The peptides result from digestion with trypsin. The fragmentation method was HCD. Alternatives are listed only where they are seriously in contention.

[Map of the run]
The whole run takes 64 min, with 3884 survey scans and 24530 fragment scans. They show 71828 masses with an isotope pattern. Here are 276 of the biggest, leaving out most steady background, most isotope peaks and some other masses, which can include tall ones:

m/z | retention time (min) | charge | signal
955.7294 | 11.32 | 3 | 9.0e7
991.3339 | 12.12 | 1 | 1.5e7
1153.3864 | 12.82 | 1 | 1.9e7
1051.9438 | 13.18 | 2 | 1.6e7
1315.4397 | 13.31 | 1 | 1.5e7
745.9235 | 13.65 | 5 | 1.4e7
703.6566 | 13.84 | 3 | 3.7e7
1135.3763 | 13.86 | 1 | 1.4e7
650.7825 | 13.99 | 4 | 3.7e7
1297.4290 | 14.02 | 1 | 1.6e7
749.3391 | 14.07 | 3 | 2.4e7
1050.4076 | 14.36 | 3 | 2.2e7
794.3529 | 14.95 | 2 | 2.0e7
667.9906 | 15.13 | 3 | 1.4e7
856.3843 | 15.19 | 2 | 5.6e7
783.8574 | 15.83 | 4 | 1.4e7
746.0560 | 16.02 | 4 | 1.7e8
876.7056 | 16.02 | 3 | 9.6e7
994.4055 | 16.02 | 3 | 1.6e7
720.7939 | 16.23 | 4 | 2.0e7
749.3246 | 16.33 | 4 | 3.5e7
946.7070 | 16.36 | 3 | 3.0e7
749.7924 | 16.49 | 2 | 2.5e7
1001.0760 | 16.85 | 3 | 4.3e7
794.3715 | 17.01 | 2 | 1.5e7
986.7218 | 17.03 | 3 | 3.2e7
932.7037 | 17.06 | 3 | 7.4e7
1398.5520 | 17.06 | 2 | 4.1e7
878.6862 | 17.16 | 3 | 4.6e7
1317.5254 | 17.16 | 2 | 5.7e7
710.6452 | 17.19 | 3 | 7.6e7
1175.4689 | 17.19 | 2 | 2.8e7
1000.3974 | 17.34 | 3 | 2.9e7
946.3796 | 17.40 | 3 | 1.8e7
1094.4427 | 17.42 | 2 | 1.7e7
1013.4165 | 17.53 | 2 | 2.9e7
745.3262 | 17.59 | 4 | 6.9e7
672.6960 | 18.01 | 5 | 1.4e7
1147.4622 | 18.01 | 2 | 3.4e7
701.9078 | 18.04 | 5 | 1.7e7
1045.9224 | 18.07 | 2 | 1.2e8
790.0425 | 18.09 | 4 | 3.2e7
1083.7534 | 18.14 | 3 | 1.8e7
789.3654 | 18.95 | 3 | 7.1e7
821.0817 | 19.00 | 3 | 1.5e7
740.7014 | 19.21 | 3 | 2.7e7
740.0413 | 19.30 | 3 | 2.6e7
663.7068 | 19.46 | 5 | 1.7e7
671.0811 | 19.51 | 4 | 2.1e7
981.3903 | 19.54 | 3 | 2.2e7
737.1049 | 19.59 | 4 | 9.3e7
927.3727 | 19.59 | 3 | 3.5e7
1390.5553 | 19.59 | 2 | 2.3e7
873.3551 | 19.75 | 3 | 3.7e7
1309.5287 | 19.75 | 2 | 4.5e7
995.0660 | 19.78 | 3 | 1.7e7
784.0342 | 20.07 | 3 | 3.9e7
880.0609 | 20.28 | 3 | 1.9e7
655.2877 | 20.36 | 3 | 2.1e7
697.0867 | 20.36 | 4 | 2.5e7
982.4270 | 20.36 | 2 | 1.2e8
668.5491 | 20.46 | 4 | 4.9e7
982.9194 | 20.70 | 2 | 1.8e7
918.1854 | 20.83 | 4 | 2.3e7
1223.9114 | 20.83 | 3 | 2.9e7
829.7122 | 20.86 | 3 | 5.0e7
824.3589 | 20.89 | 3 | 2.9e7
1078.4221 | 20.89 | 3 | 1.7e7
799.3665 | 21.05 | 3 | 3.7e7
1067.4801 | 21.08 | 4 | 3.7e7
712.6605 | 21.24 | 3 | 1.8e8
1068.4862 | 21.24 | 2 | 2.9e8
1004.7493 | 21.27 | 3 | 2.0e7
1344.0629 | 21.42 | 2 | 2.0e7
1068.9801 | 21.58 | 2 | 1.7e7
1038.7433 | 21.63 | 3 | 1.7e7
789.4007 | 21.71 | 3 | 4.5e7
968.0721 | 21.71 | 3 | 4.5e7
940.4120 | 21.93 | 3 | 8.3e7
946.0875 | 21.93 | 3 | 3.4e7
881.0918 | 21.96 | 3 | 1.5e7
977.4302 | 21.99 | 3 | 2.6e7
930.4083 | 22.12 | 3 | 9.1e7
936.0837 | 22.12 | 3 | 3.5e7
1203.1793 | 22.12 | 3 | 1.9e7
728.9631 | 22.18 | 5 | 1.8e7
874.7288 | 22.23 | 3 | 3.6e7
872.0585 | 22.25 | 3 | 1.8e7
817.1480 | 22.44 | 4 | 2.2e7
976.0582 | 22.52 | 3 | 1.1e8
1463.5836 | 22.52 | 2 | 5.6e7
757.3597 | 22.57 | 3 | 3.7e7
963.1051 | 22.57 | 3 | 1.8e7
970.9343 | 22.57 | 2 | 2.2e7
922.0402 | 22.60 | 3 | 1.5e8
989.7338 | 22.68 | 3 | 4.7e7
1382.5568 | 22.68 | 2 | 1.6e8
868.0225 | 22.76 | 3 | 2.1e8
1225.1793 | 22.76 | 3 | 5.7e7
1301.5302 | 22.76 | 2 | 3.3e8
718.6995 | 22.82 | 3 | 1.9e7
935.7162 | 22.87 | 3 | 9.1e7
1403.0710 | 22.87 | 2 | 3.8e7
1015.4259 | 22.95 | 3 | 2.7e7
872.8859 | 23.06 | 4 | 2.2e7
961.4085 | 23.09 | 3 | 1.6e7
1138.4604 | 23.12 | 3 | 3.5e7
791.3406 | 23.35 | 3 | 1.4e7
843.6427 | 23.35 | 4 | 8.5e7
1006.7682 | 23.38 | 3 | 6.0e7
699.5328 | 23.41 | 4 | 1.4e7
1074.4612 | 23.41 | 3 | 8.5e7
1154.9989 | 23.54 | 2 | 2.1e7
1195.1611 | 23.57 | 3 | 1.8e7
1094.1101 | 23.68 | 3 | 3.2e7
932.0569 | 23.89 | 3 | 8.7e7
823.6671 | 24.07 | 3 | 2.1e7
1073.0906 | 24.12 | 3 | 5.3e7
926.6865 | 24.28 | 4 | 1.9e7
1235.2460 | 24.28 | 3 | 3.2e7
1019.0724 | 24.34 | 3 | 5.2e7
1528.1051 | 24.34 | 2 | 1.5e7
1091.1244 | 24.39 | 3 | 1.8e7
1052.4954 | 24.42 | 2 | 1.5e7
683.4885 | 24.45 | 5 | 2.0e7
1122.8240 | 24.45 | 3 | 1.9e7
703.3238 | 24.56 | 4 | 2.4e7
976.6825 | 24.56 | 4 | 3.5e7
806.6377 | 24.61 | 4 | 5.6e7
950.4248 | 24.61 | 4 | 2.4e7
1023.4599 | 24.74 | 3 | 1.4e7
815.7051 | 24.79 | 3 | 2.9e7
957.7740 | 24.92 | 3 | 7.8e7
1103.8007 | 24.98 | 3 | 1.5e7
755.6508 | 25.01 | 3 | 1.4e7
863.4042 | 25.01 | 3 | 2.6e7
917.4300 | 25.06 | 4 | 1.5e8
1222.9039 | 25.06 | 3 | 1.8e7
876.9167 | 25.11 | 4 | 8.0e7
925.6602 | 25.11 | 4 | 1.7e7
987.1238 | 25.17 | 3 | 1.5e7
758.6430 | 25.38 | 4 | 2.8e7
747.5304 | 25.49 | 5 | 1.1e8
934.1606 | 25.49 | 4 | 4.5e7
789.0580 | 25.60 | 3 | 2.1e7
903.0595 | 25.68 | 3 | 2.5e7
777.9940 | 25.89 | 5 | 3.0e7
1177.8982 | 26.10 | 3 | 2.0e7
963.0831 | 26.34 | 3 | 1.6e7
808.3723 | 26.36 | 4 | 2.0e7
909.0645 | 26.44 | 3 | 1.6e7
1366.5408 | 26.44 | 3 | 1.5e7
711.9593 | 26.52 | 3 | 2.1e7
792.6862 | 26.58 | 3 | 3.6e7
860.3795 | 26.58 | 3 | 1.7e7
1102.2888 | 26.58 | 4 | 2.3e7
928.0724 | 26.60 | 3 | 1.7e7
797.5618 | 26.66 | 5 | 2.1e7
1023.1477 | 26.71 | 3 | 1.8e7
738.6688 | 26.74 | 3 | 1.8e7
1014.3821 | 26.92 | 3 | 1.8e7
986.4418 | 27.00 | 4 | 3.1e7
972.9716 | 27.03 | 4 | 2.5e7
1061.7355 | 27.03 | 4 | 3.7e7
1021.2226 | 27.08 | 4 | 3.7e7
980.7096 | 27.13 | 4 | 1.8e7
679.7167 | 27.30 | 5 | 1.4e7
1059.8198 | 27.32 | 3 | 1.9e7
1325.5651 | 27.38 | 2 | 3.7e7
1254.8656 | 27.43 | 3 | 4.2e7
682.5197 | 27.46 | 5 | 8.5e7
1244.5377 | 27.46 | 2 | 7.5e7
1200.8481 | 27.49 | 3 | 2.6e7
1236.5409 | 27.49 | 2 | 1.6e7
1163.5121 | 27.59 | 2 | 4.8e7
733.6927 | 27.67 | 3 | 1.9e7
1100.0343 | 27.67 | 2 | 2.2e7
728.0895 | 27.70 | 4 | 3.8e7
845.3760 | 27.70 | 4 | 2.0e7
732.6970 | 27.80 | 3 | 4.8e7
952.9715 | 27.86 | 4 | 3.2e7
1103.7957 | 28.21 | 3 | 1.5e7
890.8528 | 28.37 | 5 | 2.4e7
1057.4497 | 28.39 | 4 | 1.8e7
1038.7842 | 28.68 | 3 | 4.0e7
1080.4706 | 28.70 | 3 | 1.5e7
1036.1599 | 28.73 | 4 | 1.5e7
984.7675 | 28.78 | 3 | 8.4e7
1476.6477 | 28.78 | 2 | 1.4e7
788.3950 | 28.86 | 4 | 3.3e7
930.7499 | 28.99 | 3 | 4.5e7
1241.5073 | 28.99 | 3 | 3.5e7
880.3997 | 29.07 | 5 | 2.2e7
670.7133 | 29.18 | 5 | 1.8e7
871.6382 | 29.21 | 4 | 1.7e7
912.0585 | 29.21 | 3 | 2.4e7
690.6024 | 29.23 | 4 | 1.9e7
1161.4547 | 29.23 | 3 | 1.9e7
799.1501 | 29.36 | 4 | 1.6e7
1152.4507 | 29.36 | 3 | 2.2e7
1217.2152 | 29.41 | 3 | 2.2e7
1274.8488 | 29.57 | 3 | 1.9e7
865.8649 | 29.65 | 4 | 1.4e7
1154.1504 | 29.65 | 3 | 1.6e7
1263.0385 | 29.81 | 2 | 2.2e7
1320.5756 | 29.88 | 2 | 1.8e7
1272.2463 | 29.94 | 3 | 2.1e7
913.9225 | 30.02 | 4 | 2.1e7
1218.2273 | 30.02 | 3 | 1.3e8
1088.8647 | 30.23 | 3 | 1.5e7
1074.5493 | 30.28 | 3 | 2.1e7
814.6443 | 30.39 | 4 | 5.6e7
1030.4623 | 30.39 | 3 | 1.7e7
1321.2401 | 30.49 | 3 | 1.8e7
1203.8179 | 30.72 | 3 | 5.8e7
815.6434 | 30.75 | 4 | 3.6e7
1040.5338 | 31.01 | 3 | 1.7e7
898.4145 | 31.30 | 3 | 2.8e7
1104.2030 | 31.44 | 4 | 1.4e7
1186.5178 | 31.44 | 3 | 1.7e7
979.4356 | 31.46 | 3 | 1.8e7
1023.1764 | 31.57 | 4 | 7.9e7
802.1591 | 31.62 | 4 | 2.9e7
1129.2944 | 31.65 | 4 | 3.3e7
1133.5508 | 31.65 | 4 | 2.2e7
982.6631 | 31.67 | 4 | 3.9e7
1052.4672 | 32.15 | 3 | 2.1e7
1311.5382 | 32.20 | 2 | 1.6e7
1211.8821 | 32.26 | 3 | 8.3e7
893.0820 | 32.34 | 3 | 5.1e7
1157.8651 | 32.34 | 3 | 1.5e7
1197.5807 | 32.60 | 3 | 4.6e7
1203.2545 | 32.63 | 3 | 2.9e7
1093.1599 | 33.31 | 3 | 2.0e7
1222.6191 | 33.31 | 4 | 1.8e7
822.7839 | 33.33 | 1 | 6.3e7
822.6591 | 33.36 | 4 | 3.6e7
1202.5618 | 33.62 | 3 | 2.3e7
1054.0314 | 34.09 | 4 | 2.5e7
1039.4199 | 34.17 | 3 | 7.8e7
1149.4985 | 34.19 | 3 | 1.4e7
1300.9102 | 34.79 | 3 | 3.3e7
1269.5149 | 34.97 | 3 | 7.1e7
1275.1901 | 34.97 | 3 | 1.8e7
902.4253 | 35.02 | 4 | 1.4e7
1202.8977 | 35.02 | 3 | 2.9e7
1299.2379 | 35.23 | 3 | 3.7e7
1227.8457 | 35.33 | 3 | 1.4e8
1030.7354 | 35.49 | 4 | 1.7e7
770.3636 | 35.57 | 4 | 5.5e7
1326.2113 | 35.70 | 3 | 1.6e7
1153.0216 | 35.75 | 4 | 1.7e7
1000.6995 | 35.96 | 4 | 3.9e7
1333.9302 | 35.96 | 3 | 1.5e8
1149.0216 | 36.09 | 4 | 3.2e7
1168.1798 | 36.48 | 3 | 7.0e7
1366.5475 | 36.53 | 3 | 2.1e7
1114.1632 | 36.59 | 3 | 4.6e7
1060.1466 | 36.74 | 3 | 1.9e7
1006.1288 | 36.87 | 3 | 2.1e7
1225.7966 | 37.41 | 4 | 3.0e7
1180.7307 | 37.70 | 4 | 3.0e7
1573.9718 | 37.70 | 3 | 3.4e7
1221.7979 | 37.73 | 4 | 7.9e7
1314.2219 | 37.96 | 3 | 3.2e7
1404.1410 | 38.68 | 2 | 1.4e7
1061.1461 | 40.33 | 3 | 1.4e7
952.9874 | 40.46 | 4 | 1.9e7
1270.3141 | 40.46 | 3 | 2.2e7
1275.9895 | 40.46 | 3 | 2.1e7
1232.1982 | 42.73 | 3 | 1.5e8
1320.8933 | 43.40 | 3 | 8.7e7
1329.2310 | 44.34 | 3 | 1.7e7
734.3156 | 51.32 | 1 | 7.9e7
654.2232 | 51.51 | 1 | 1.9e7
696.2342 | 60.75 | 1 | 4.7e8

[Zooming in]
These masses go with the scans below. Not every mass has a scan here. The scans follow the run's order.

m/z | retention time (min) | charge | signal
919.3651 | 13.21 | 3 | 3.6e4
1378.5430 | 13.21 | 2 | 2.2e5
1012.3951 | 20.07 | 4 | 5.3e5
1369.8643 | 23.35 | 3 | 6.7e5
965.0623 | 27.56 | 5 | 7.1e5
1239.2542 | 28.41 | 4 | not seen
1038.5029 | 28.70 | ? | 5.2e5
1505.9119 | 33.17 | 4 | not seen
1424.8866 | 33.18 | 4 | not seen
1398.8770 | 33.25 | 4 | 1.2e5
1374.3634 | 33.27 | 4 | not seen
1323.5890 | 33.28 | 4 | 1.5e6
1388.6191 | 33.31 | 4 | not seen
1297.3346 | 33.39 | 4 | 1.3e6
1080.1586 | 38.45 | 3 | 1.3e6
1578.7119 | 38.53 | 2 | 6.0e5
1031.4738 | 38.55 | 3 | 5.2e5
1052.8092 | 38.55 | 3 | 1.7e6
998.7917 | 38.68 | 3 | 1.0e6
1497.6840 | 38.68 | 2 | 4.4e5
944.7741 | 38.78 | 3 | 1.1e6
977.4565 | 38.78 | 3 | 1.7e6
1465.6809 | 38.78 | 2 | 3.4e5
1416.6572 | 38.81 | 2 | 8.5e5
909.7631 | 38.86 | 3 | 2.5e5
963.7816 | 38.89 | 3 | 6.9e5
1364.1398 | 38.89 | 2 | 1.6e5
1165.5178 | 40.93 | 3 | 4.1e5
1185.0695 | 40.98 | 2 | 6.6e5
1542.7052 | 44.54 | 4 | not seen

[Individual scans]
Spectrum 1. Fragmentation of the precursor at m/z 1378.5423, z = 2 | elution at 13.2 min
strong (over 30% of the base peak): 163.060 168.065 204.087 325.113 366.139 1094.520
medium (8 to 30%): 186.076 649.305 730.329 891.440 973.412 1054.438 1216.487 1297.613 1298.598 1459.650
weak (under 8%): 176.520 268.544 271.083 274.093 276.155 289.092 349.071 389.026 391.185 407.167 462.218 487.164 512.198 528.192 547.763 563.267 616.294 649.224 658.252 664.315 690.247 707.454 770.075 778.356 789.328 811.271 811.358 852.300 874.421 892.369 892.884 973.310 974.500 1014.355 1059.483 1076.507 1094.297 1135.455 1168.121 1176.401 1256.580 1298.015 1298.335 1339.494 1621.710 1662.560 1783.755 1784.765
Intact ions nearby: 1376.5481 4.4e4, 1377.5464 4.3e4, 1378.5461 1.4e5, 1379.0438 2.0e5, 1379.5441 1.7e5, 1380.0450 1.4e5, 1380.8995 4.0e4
Assignments:
204.087	HexNAc
1094.520	Y1
366.139	HexHexNAc
168.065	HexNAc-2H2O
186.076	HexNAc-H2O
891.440	Y0
1297.613	Y2
730.329	Y3^2
1459.650	Y3
649.305	Y2^2
811.358	Y4^2
528.192	Hex2HexNAc
1621.710	Y4
563.267	y5
462.218	y4
664.315	y6
276.155	y2
616.294	b6
1784.765	Y5 iso1
547.763	Y1^2
1783.755	Y5
391.185	y3
778.356	y7
Suggested sequence: INTTADEK carrying about 1865 Da of N-glycan of unsettled composition, 0.90

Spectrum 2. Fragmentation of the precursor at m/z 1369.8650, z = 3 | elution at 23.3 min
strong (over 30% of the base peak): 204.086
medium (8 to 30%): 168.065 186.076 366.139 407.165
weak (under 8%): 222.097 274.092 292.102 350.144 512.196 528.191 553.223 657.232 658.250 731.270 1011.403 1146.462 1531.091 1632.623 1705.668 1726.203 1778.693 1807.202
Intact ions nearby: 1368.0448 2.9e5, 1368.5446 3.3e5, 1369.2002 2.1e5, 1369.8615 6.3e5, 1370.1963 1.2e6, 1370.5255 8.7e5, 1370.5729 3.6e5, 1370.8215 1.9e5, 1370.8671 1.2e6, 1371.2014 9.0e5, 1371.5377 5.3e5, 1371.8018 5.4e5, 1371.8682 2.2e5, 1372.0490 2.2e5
Assignments: none
Suggested sequence: unassigned

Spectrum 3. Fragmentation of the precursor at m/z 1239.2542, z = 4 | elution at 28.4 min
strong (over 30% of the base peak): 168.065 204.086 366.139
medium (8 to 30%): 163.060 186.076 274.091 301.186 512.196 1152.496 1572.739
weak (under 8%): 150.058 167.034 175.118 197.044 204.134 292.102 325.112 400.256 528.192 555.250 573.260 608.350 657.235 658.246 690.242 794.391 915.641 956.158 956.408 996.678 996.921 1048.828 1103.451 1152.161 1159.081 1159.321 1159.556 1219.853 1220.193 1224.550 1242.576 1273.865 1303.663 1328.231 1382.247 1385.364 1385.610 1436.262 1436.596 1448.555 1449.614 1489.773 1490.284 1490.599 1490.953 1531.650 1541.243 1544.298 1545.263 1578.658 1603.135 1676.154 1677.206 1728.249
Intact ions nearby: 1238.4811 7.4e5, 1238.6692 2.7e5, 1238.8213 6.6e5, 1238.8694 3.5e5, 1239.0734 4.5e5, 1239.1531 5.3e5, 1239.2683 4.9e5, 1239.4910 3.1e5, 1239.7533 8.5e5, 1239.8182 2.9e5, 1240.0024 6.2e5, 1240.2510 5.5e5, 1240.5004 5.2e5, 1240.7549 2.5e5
Assignments: none
Suggested sequence: no confident match

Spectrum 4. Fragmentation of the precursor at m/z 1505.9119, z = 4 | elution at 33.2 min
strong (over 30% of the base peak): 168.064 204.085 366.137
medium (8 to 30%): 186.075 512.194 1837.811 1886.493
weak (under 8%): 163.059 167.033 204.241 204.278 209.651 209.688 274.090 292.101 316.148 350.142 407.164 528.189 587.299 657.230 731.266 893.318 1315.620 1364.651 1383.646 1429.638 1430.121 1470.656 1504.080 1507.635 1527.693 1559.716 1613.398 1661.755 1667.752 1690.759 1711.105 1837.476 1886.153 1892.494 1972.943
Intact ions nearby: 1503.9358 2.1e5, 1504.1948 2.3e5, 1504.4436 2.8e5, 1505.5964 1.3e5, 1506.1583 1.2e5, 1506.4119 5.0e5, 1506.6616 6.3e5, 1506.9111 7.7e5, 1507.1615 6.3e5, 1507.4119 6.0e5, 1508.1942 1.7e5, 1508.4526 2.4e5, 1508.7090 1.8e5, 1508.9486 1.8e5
Assignments: none
Suggested sequence: unknown

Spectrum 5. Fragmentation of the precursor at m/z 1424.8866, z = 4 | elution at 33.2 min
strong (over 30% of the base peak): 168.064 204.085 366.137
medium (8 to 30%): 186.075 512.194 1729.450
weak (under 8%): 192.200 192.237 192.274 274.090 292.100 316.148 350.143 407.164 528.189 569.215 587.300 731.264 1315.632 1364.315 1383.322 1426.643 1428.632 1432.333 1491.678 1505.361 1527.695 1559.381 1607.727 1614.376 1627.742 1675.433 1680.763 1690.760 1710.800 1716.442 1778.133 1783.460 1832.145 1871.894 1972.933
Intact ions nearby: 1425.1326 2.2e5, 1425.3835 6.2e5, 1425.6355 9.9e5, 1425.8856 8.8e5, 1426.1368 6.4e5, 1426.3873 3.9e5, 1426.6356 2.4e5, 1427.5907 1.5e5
Assignments: none
Suggested sequence: unidentified

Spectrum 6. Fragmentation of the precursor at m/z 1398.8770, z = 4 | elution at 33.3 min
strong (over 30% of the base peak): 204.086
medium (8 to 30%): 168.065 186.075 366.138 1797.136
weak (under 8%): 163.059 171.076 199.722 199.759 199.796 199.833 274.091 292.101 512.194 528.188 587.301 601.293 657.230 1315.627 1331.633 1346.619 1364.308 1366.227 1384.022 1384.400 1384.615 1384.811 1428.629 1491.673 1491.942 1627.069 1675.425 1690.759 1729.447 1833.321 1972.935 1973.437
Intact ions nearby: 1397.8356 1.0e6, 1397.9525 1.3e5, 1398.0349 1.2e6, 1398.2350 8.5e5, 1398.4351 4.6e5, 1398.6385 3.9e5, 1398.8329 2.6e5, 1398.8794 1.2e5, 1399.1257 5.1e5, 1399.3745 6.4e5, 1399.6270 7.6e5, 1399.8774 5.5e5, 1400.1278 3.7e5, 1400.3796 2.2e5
Assignments: none
Suggested sequence: no confident match

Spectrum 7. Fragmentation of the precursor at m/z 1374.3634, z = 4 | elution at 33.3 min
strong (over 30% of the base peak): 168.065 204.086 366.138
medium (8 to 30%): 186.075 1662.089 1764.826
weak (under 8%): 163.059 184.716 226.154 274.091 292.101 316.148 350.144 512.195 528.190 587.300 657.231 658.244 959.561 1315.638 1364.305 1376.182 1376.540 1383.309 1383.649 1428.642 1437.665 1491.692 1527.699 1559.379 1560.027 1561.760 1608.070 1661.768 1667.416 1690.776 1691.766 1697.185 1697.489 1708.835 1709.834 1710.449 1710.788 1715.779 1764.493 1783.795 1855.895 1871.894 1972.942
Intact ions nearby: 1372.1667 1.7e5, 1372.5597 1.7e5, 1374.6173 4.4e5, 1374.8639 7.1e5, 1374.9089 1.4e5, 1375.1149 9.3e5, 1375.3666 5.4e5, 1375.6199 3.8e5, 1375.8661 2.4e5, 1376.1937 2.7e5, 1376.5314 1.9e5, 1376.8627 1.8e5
Assignments: none
Suggested sequence: no reliable match

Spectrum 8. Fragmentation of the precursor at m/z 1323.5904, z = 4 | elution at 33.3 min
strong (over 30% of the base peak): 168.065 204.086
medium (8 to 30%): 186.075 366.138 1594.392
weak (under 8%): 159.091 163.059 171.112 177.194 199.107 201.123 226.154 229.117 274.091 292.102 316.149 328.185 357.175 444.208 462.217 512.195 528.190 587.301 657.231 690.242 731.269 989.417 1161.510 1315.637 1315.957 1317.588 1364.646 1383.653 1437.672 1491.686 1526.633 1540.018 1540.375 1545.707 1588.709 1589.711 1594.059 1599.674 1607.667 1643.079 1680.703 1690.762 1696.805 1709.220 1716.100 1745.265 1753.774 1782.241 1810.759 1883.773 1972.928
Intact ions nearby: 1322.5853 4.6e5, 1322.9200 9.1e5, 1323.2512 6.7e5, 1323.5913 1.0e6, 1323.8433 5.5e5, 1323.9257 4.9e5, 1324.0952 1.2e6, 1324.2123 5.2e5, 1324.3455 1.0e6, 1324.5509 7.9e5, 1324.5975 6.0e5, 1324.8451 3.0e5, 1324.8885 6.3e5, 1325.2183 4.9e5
Assignments: none
Suggested sequence: not identified

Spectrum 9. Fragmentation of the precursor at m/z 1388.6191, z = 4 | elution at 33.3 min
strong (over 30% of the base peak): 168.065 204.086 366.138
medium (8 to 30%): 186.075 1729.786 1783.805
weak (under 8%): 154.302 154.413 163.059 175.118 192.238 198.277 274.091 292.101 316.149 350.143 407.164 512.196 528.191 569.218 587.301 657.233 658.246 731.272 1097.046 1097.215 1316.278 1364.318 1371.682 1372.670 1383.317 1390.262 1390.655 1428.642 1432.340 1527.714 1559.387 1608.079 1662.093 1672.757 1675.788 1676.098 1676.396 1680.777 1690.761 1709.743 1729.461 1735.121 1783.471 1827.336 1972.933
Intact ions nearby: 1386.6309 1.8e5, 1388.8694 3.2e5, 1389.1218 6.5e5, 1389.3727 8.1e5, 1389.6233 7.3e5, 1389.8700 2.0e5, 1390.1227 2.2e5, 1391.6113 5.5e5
Assignments: none
Suggested sequence: no reliable match

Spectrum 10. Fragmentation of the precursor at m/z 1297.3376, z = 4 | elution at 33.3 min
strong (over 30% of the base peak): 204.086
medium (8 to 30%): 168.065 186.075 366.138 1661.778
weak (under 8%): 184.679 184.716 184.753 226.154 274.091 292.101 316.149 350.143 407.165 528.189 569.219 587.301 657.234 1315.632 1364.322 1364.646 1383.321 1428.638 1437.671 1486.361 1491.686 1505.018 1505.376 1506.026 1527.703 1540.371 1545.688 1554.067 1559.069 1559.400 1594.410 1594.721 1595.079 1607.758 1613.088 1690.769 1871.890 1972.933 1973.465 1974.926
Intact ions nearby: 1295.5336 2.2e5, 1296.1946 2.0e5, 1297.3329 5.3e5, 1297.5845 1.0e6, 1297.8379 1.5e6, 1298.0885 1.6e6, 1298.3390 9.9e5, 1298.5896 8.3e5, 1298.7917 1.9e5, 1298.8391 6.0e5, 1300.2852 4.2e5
Assignments: none
Suggested sequence: no confident match

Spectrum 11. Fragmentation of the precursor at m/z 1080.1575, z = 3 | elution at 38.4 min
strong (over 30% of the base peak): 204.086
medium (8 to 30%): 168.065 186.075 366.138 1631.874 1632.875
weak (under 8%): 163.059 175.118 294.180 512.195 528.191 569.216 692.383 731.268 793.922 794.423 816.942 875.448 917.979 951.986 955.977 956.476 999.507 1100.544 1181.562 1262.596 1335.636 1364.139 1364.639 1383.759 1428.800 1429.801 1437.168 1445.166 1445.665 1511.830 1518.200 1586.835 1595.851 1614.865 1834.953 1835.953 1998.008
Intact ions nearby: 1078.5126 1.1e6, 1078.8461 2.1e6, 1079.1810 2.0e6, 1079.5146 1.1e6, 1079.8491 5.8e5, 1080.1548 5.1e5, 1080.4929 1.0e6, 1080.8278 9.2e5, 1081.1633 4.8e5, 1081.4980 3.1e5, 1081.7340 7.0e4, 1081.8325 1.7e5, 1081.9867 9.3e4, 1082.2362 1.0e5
Assignments: none
Suggested sequence: unassigned

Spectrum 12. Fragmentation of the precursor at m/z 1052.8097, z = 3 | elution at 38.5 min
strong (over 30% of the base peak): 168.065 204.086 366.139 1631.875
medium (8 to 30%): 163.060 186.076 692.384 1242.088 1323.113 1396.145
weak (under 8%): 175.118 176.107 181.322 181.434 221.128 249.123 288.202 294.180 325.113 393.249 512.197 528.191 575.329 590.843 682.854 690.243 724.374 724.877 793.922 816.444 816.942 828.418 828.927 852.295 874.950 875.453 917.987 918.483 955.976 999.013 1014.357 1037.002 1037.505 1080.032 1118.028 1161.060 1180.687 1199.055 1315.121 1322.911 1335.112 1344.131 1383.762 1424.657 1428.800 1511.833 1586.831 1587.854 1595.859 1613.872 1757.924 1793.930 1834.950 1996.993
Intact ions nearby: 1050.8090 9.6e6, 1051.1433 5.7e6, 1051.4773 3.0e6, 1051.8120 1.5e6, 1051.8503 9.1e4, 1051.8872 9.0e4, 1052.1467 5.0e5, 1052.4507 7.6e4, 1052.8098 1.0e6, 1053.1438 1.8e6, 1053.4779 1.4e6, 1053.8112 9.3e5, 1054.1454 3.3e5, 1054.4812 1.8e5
Assignments:
204.086	HexNAc
366.139	HexHexNAc
168.065	HexNAc-2H2O
1631.875	Y1
186.076	HexNAc-H2O
512.197	HexHexNAcFuc
1161.060	Y5^2
528.191	Hex2HexNAc
1080.032	Y4^2
816.942	Y1^2 iso1
175.118	y1
918.483	Y2^2 iso1
1834.950	Y2
1428.800	Y0
917.987	Y2^2
590.843	y10^2
221.128	a2
575.329	y4
294.180	internal-PPV
288.202	y2
816.444	Y1^2
249.123	b2
999.013	Y3^2
1180.687	y10
1996.993	Y3
393.249	internal-PPVV
Suggested sequence: FTPPVVN(HexNAc3Hex6Fuc1)VTWLR, 0.90

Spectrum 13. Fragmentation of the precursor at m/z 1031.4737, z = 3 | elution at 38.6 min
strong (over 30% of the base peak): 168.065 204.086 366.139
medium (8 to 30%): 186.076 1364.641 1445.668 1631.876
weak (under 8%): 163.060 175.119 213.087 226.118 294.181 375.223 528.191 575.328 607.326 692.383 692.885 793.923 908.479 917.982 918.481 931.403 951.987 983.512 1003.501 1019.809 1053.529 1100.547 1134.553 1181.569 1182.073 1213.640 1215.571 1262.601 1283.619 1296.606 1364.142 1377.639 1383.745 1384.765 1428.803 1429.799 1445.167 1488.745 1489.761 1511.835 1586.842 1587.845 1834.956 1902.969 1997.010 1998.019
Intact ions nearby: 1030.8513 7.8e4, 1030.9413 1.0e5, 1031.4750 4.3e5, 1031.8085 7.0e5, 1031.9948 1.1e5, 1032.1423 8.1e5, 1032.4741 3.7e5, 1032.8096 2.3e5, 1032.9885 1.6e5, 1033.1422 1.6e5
Assignments: none
Suggested sequence: no confident match

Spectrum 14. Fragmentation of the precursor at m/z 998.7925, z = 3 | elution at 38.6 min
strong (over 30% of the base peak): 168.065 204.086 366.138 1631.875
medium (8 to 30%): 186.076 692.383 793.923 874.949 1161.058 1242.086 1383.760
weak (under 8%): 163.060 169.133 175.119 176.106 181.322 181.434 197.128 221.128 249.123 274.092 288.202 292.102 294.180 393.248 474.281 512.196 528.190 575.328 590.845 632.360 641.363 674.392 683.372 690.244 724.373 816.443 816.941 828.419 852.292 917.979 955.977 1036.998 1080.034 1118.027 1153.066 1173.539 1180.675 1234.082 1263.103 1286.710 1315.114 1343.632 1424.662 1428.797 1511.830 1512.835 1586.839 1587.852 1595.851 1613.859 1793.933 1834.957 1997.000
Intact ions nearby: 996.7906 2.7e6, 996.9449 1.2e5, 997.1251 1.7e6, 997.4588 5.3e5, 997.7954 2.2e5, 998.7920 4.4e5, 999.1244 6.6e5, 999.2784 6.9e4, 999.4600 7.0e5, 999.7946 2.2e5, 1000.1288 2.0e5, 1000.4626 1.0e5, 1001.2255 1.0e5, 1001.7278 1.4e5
Assignments:
204.086	HexNAc
168.065	HexNAc-2H2O
366.138	HexHexNAc
1631.875	Y1
186.076	HexNAc-H2O
1161.058	Y5^2
512.196	HexHexNAcFuc
1080.034	Y4^2
917.979	Y2^2
816.941	Y1^2 iso1
528.190	Hex2HexNAc
1428.797	Y0
175.119	y1
816.443	Y1^2
1834.957	Y2
294.180	internal-PPV
590.845	y10^2
575.328	y4
1180.675	y10
221.128	a2
249.123	b2
393.248	internal-PPVV
674.392	y5
474.281	y3
632.360	y11-18^2
197.128	internal-PV
169.133	internal-PV-28
641.363	b6
1997.000	Y3
288.202	y2
Suggested sequence: FTPPVVNVTWLR plus an N-glycan near 1566 Da; its composition is open, 0.90

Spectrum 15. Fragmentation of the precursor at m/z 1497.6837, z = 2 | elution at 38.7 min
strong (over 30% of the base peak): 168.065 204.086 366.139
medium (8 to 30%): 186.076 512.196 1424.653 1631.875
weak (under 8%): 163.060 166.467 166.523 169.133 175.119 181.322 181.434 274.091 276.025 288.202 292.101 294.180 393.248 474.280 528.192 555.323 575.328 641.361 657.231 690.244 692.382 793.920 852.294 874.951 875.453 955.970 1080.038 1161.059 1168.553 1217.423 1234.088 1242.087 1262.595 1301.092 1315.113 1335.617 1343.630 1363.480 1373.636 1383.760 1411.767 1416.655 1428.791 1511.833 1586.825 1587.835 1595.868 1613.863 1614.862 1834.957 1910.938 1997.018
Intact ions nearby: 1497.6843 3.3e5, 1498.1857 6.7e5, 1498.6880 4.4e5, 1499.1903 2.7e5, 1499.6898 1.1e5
Assignments:
204.086	HexNAc
366.139	HexHexNAc
168.065	HexNAc-2H2O
1631.875	Y1
186.076	HexNAc-H2O
512.196	HexHexNAcFuc
1161.059	Y5^2
1834.957	Y2
528.192	Hex2HexNAc
175.119	y1
1997.018	Y3
294.180	internal-PPV
1080.038	Y4^2
1428.791	Y0
393.248	internal-PPVV
575.328	y4
474.280	y3
288.202	y2
641.361	b6
Suggested sequence: FTPPVVNVTWLR with an N-glycan of about 1566 Da, composition not settled, 0.90

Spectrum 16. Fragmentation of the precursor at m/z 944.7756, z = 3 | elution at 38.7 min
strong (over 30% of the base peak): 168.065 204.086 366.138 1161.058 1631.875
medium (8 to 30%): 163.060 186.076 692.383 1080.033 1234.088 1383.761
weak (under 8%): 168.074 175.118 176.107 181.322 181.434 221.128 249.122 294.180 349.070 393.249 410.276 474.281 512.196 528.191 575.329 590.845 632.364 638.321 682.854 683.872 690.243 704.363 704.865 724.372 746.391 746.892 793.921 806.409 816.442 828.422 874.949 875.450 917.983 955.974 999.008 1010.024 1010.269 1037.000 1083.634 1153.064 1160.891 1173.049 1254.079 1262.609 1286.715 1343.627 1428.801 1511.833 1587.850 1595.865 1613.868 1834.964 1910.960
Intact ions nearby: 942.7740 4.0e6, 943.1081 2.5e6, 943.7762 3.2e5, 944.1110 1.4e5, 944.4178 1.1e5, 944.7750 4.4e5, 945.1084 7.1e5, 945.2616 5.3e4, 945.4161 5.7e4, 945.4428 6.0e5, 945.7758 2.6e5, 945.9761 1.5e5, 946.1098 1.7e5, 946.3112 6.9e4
Assignments:
204.086	HexNAc
168.065	HexNAc-2H2O
366.138	HexHexNAc
1631.875	Y1
1161.058	Y5^2
186.076	HexNAc-H2O
1080.033	Y4^2
512.196	HexHexNAcFuc
528.191	Hex2HexNAc
816.442	Y1^2
175.118	y1
999.008	Y3^2
1428.801	Y0
221.128	a2
917.983	Y2^2
575.329	y4
590.845	y10^2
1834.964	Y2
249.122	b2
294.180	internal-PPV
632.364	y11-18^2
474.281	y3
393.249	internal-PPVV
1083.634	y9
Suggested sequence: FTPPVVN(HexNAc3Hex4Fuc1)VTWLR, 0.90

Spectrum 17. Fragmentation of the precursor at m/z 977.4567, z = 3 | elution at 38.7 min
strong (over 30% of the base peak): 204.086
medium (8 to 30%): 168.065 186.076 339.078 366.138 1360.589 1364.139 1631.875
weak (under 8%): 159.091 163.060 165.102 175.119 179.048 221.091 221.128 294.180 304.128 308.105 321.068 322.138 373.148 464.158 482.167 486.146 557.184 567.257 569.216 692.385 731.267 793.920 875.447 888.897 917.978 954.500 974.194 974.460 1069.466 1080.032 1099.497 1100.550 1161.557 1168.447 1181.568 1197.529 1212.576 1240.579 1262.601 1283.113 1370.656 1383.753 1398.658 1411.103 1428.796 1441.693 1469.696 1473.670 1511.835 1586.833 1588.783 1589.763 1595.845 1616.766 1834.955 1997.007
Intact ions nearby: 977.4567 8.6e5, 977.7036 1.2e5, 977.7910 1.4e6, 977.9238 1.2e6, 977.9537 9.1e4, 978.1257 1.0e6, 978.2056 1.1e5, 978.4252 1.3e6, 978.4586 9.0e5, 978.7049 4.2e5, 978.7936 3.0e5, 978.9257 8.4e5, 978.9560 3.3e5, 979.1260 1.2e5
Assignments: none
Suggested sequence: not identified

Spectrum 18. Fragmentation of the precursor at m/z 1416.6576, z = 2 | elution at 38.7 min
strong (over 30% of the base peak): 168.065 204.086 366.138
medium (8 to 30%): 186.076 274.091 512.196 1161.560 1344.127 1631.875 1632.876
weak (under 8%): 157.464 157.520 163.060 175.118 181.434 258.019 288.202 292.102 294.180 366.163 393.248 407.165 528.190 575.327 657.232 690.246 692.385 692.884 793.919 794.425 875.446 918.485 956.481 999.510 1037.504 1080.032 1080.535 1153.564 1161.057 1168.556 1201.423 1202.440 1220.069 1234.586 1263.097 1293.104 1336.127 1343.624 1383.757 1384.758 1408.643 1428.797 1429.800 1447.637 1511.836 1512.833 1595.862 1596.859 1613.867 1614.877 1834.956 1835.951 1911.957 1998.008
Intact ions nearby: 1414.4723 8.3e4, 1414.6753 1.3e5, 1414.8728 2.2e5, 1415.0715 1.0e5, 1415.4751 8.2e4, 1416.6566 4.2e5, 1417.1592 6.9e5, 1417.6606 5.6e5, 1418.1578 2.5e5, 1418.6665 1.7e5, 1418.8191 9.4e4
Assignments:
204.086	HexNAc
366.138	HexHexNAc
168.065	HexNAc-2H2O
1632.876	Y1 iso1
186.076	HexNAc-H2O
1631.875	Y1
512.196	HexHexNAcFuc
1835.951	Y2 iso1
175.118	y1
528.190	Hex2HexNAc
1834.956	Y2
294.180	internal-PPV
1080.032	Y4^2
393.248	internal-PPVV
1161.057	Y5^2
575.327	y4
288.202	y2
1428.797	Y0
Suggested sequence: FTPPVVNVTWLR, glycosylated (about 1404 Da of glycan, composition uncertain), 0.90

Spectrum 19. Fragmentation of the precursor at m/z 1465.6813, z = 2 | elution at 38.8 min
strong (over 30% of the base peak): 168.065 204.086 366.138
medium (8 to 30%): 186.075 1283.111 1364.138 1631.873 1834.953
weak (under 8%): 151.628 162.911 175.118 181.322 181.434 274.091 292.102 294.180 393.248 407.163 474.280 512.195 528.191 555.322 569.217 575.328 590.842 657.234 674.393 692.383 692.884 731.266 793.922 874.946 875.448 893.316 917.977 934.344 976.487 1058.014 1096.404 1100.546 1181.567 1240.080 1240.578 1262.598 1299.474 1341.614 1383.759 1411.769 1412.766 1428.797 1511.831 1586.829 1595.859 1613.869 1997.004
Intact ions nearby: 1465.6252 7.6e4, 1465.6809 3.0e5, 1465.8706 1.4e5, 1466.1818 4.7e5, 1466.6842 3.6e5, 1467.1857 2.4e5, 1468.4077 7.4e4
Assignments:
204.086	HexNAc
168.065	HexNAc-2H2O
366.138	HexHexNAc
186.075	HexNAc-H2O
1631.873	Y1
1834.953	Y2
175.118	y1
528.191	Hex2HexNAc
1428.797	Y0
294.180	internal-PPV
1997.004	Y3
393.248	internal-PPVV
917.977	Y2^2
575.328	y4
474.280	y3
590.842	y10^2
674.393	y5
Suggested sequence: FTPPVVNVTWLR, glycosylated (about 1502 Da of glycan, composition uncertain), 0.90

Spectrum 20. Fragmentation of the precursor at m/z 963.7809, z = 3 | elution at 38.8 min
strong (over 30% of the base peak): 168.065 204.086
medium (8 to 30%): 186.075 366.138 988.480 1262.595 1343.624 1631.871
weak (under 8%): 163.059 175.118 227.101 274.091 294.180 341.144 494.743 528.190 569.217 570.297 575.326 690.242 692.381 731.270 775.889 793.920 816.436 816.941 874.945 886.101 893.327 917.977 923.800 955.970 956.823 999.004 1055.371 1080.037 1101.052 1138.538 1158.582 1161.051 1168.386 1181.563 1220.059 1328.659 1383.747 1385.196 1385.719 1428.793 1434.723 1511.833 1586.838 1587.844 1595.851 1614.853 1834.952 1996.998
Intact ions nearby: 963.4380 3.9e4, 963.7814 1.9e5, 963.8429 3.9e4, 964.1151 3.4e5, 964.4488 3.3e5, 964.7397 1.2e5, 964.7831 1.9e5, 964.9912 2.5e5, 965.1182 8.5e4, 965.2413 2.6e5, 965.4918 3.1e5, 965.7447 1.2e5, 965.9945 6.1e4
Assignments: none
Suggested sequence: unassigned

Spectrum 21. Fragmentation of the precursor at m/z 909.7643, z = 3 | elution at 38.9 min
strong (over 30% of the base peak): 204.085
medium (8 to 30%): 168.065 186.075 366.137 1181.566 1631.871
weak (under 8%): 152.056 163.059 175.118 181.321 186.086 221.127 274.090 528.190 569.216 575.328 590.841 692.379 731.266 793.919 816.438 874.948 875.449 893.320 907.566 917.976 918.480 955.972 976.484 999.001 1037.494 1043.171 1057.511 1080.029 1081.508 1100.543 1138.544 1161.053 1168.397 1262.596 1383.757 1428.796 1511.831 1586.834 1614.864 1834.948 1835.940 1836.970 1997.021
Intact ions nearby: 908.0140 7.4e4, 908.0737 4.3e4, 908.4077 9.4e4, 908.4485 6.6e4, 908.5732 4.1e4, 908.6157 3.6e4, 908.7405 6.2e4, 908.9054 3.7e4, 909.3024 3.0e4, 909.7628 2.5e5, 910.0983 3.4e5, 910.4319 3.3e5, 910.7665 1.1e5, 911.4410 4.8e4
Assignments:
204.085	HexNAc
186.075	HexNAc-H2O
1631.871	Y1
168.065	HexNAc-2H2O
366.137	HexHexNAc
1080.029	Y4^2
1835.940	Y2 iso1
999.001	Y3^2
918.480	Y2^2 iso1
1161.053	Y5^2
175.118	y1
528.190	Hex2HexNAc
917.976	Y2^2
1997.021	Y3
1834.948	Y2
1428.796	Y0
816.438	Y1^2
575.328	y4
221.127	a2
590.841	y10^2
Suggested sequence: FTPPVVN(HexNAc4Hex3)VTWLR, 0.90

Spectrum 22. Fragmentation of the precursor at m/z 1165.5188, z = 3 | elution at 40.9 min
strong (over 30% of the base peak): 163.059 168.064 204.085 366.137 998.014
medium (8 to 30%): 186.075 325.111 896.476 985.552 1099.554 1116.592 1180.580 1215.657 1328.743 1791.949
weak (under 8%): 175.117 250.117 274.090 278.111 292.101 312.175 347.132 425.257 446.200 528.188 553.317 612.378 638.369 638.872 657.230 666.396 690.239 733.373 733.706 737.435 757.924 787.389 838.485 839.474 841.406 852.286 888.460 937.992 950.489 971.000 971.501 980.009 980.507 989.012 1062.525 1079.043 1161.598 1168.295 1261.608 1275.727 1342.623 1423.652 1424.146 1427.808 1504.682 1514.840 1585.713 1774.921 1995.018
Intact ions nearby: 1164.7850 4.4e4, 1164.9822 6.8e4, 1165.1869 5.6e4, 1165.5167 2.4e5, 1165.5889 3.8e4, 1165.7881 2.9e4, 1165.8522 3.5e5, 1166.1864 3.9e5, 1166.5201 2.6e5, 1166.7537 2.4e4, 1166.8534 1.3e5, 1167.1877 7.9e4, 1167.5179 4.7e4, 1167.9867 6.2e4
Assignments:
204.085	HexNAc
998.014	Y1^2
168.064	HexNAc-2H2O
366.137	HexHexNAc
186.075	HexNAc-H2O
1099.554	y9-17
1116.592	y9
1215.657	y10
896.476	Y0^2
1328.743	y11
1180.580	Y3^2
1791.949	Y0
985.552	y8
787.389	Y3^3
528.188	Hex2HexNAc
1995.018	Y1
278.111	b2
1261.608	Y4^2
838.485	y7
1514.840	y13
347.132	b3-18
446.200	b4-18
250.117	a2
175.117	y1
1342.623	Y5^2
841.406	Y4^3
737.435	y6
1427.808	y12
733.706	Y2^3 iso1
553.317	y4
312.175	y2
666.396	y5
733.373	Y2^3
425.257	y3
757.924	y13^2
Suggested sequence: NYSVIVMFTALQLHR, glycosylated (about 1703 Da of glycan, composition uncertain), 0.90

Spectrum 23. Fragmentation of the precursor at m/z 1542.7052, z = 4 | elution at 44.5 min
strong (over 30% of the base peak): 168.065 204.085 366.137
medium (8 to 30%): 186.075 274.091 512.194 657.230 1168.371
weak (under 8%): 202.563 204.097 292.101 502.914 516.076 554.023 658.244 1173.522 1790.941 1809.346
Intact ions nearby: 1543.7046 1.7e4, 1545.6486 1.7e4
Assignments: none
Suggested sequence: unknown

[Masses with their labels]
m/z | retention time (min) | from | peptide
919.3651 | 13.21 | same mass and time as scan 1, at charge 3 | INTTADEK carrying about 1865 Da of N-glycan of unsettled composition
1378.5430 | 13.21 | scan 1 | INTTADEK plus an N-glycan near 1865 Da; its composition is open
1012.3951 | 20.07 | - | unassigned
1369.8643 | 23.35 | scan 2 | unassigned
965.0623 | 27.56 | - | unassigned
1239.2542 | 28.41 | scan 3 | unassigned
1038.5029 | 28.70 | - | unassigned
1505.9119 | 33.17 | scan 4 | unassigned
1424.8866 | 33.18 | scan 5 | unassigned
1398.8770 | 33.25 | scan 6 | unassigned
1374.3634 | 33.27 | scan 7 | unassigned
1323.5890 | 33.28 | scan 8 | unassigned
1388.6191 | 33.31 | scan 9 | unassigned
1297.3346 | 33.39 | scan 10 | unassigned
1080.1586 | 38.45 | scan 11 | unassigned
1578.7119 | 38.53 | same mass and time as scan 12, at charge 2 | FTPPVVN(HexNAc3Hex6Fuc1)VTWLR
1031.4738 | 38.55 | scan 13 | unassigned
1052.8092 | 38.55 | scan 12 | FTPPVVN(HexNAc3Hex6Fuc1)VTWLR
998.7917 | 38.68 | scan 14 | FTPPVVNVTWLR with an N-glycan of about 1566 Da, composition not settled
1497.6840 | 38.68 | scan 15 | FTPPVVNVTWLR carrying about 1566 Da of N-glycan of unsettled composition
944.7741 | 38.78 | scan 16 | FTPPVVN(HexNAc3Hex4Fuc1)VTWLR
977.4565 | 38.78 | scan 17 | unassigned
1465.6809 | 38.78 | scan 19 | FTPPVVNVTWLR with an N-glycan of about 1502 Da, composition not settled
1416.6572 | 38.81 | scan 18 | FTPPVVNVTWLR plus an N-glycan near 1404 Da; its composition is open
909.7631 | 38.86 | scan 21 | FTPPVVN(HexNAc4Hex3)VTWLR
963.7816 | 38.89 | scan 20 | unassigned
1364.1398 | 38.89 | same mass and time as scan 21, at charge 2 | FTPPVVN(HexNAc4Hex3)VTWLR
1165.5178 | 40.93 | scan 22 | NYSVIVMFTALQLHR, glycosylated (about 1703 Da of glycan, composition uncertain)
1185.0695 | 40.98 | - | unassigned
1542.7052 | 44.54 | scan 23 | unassigned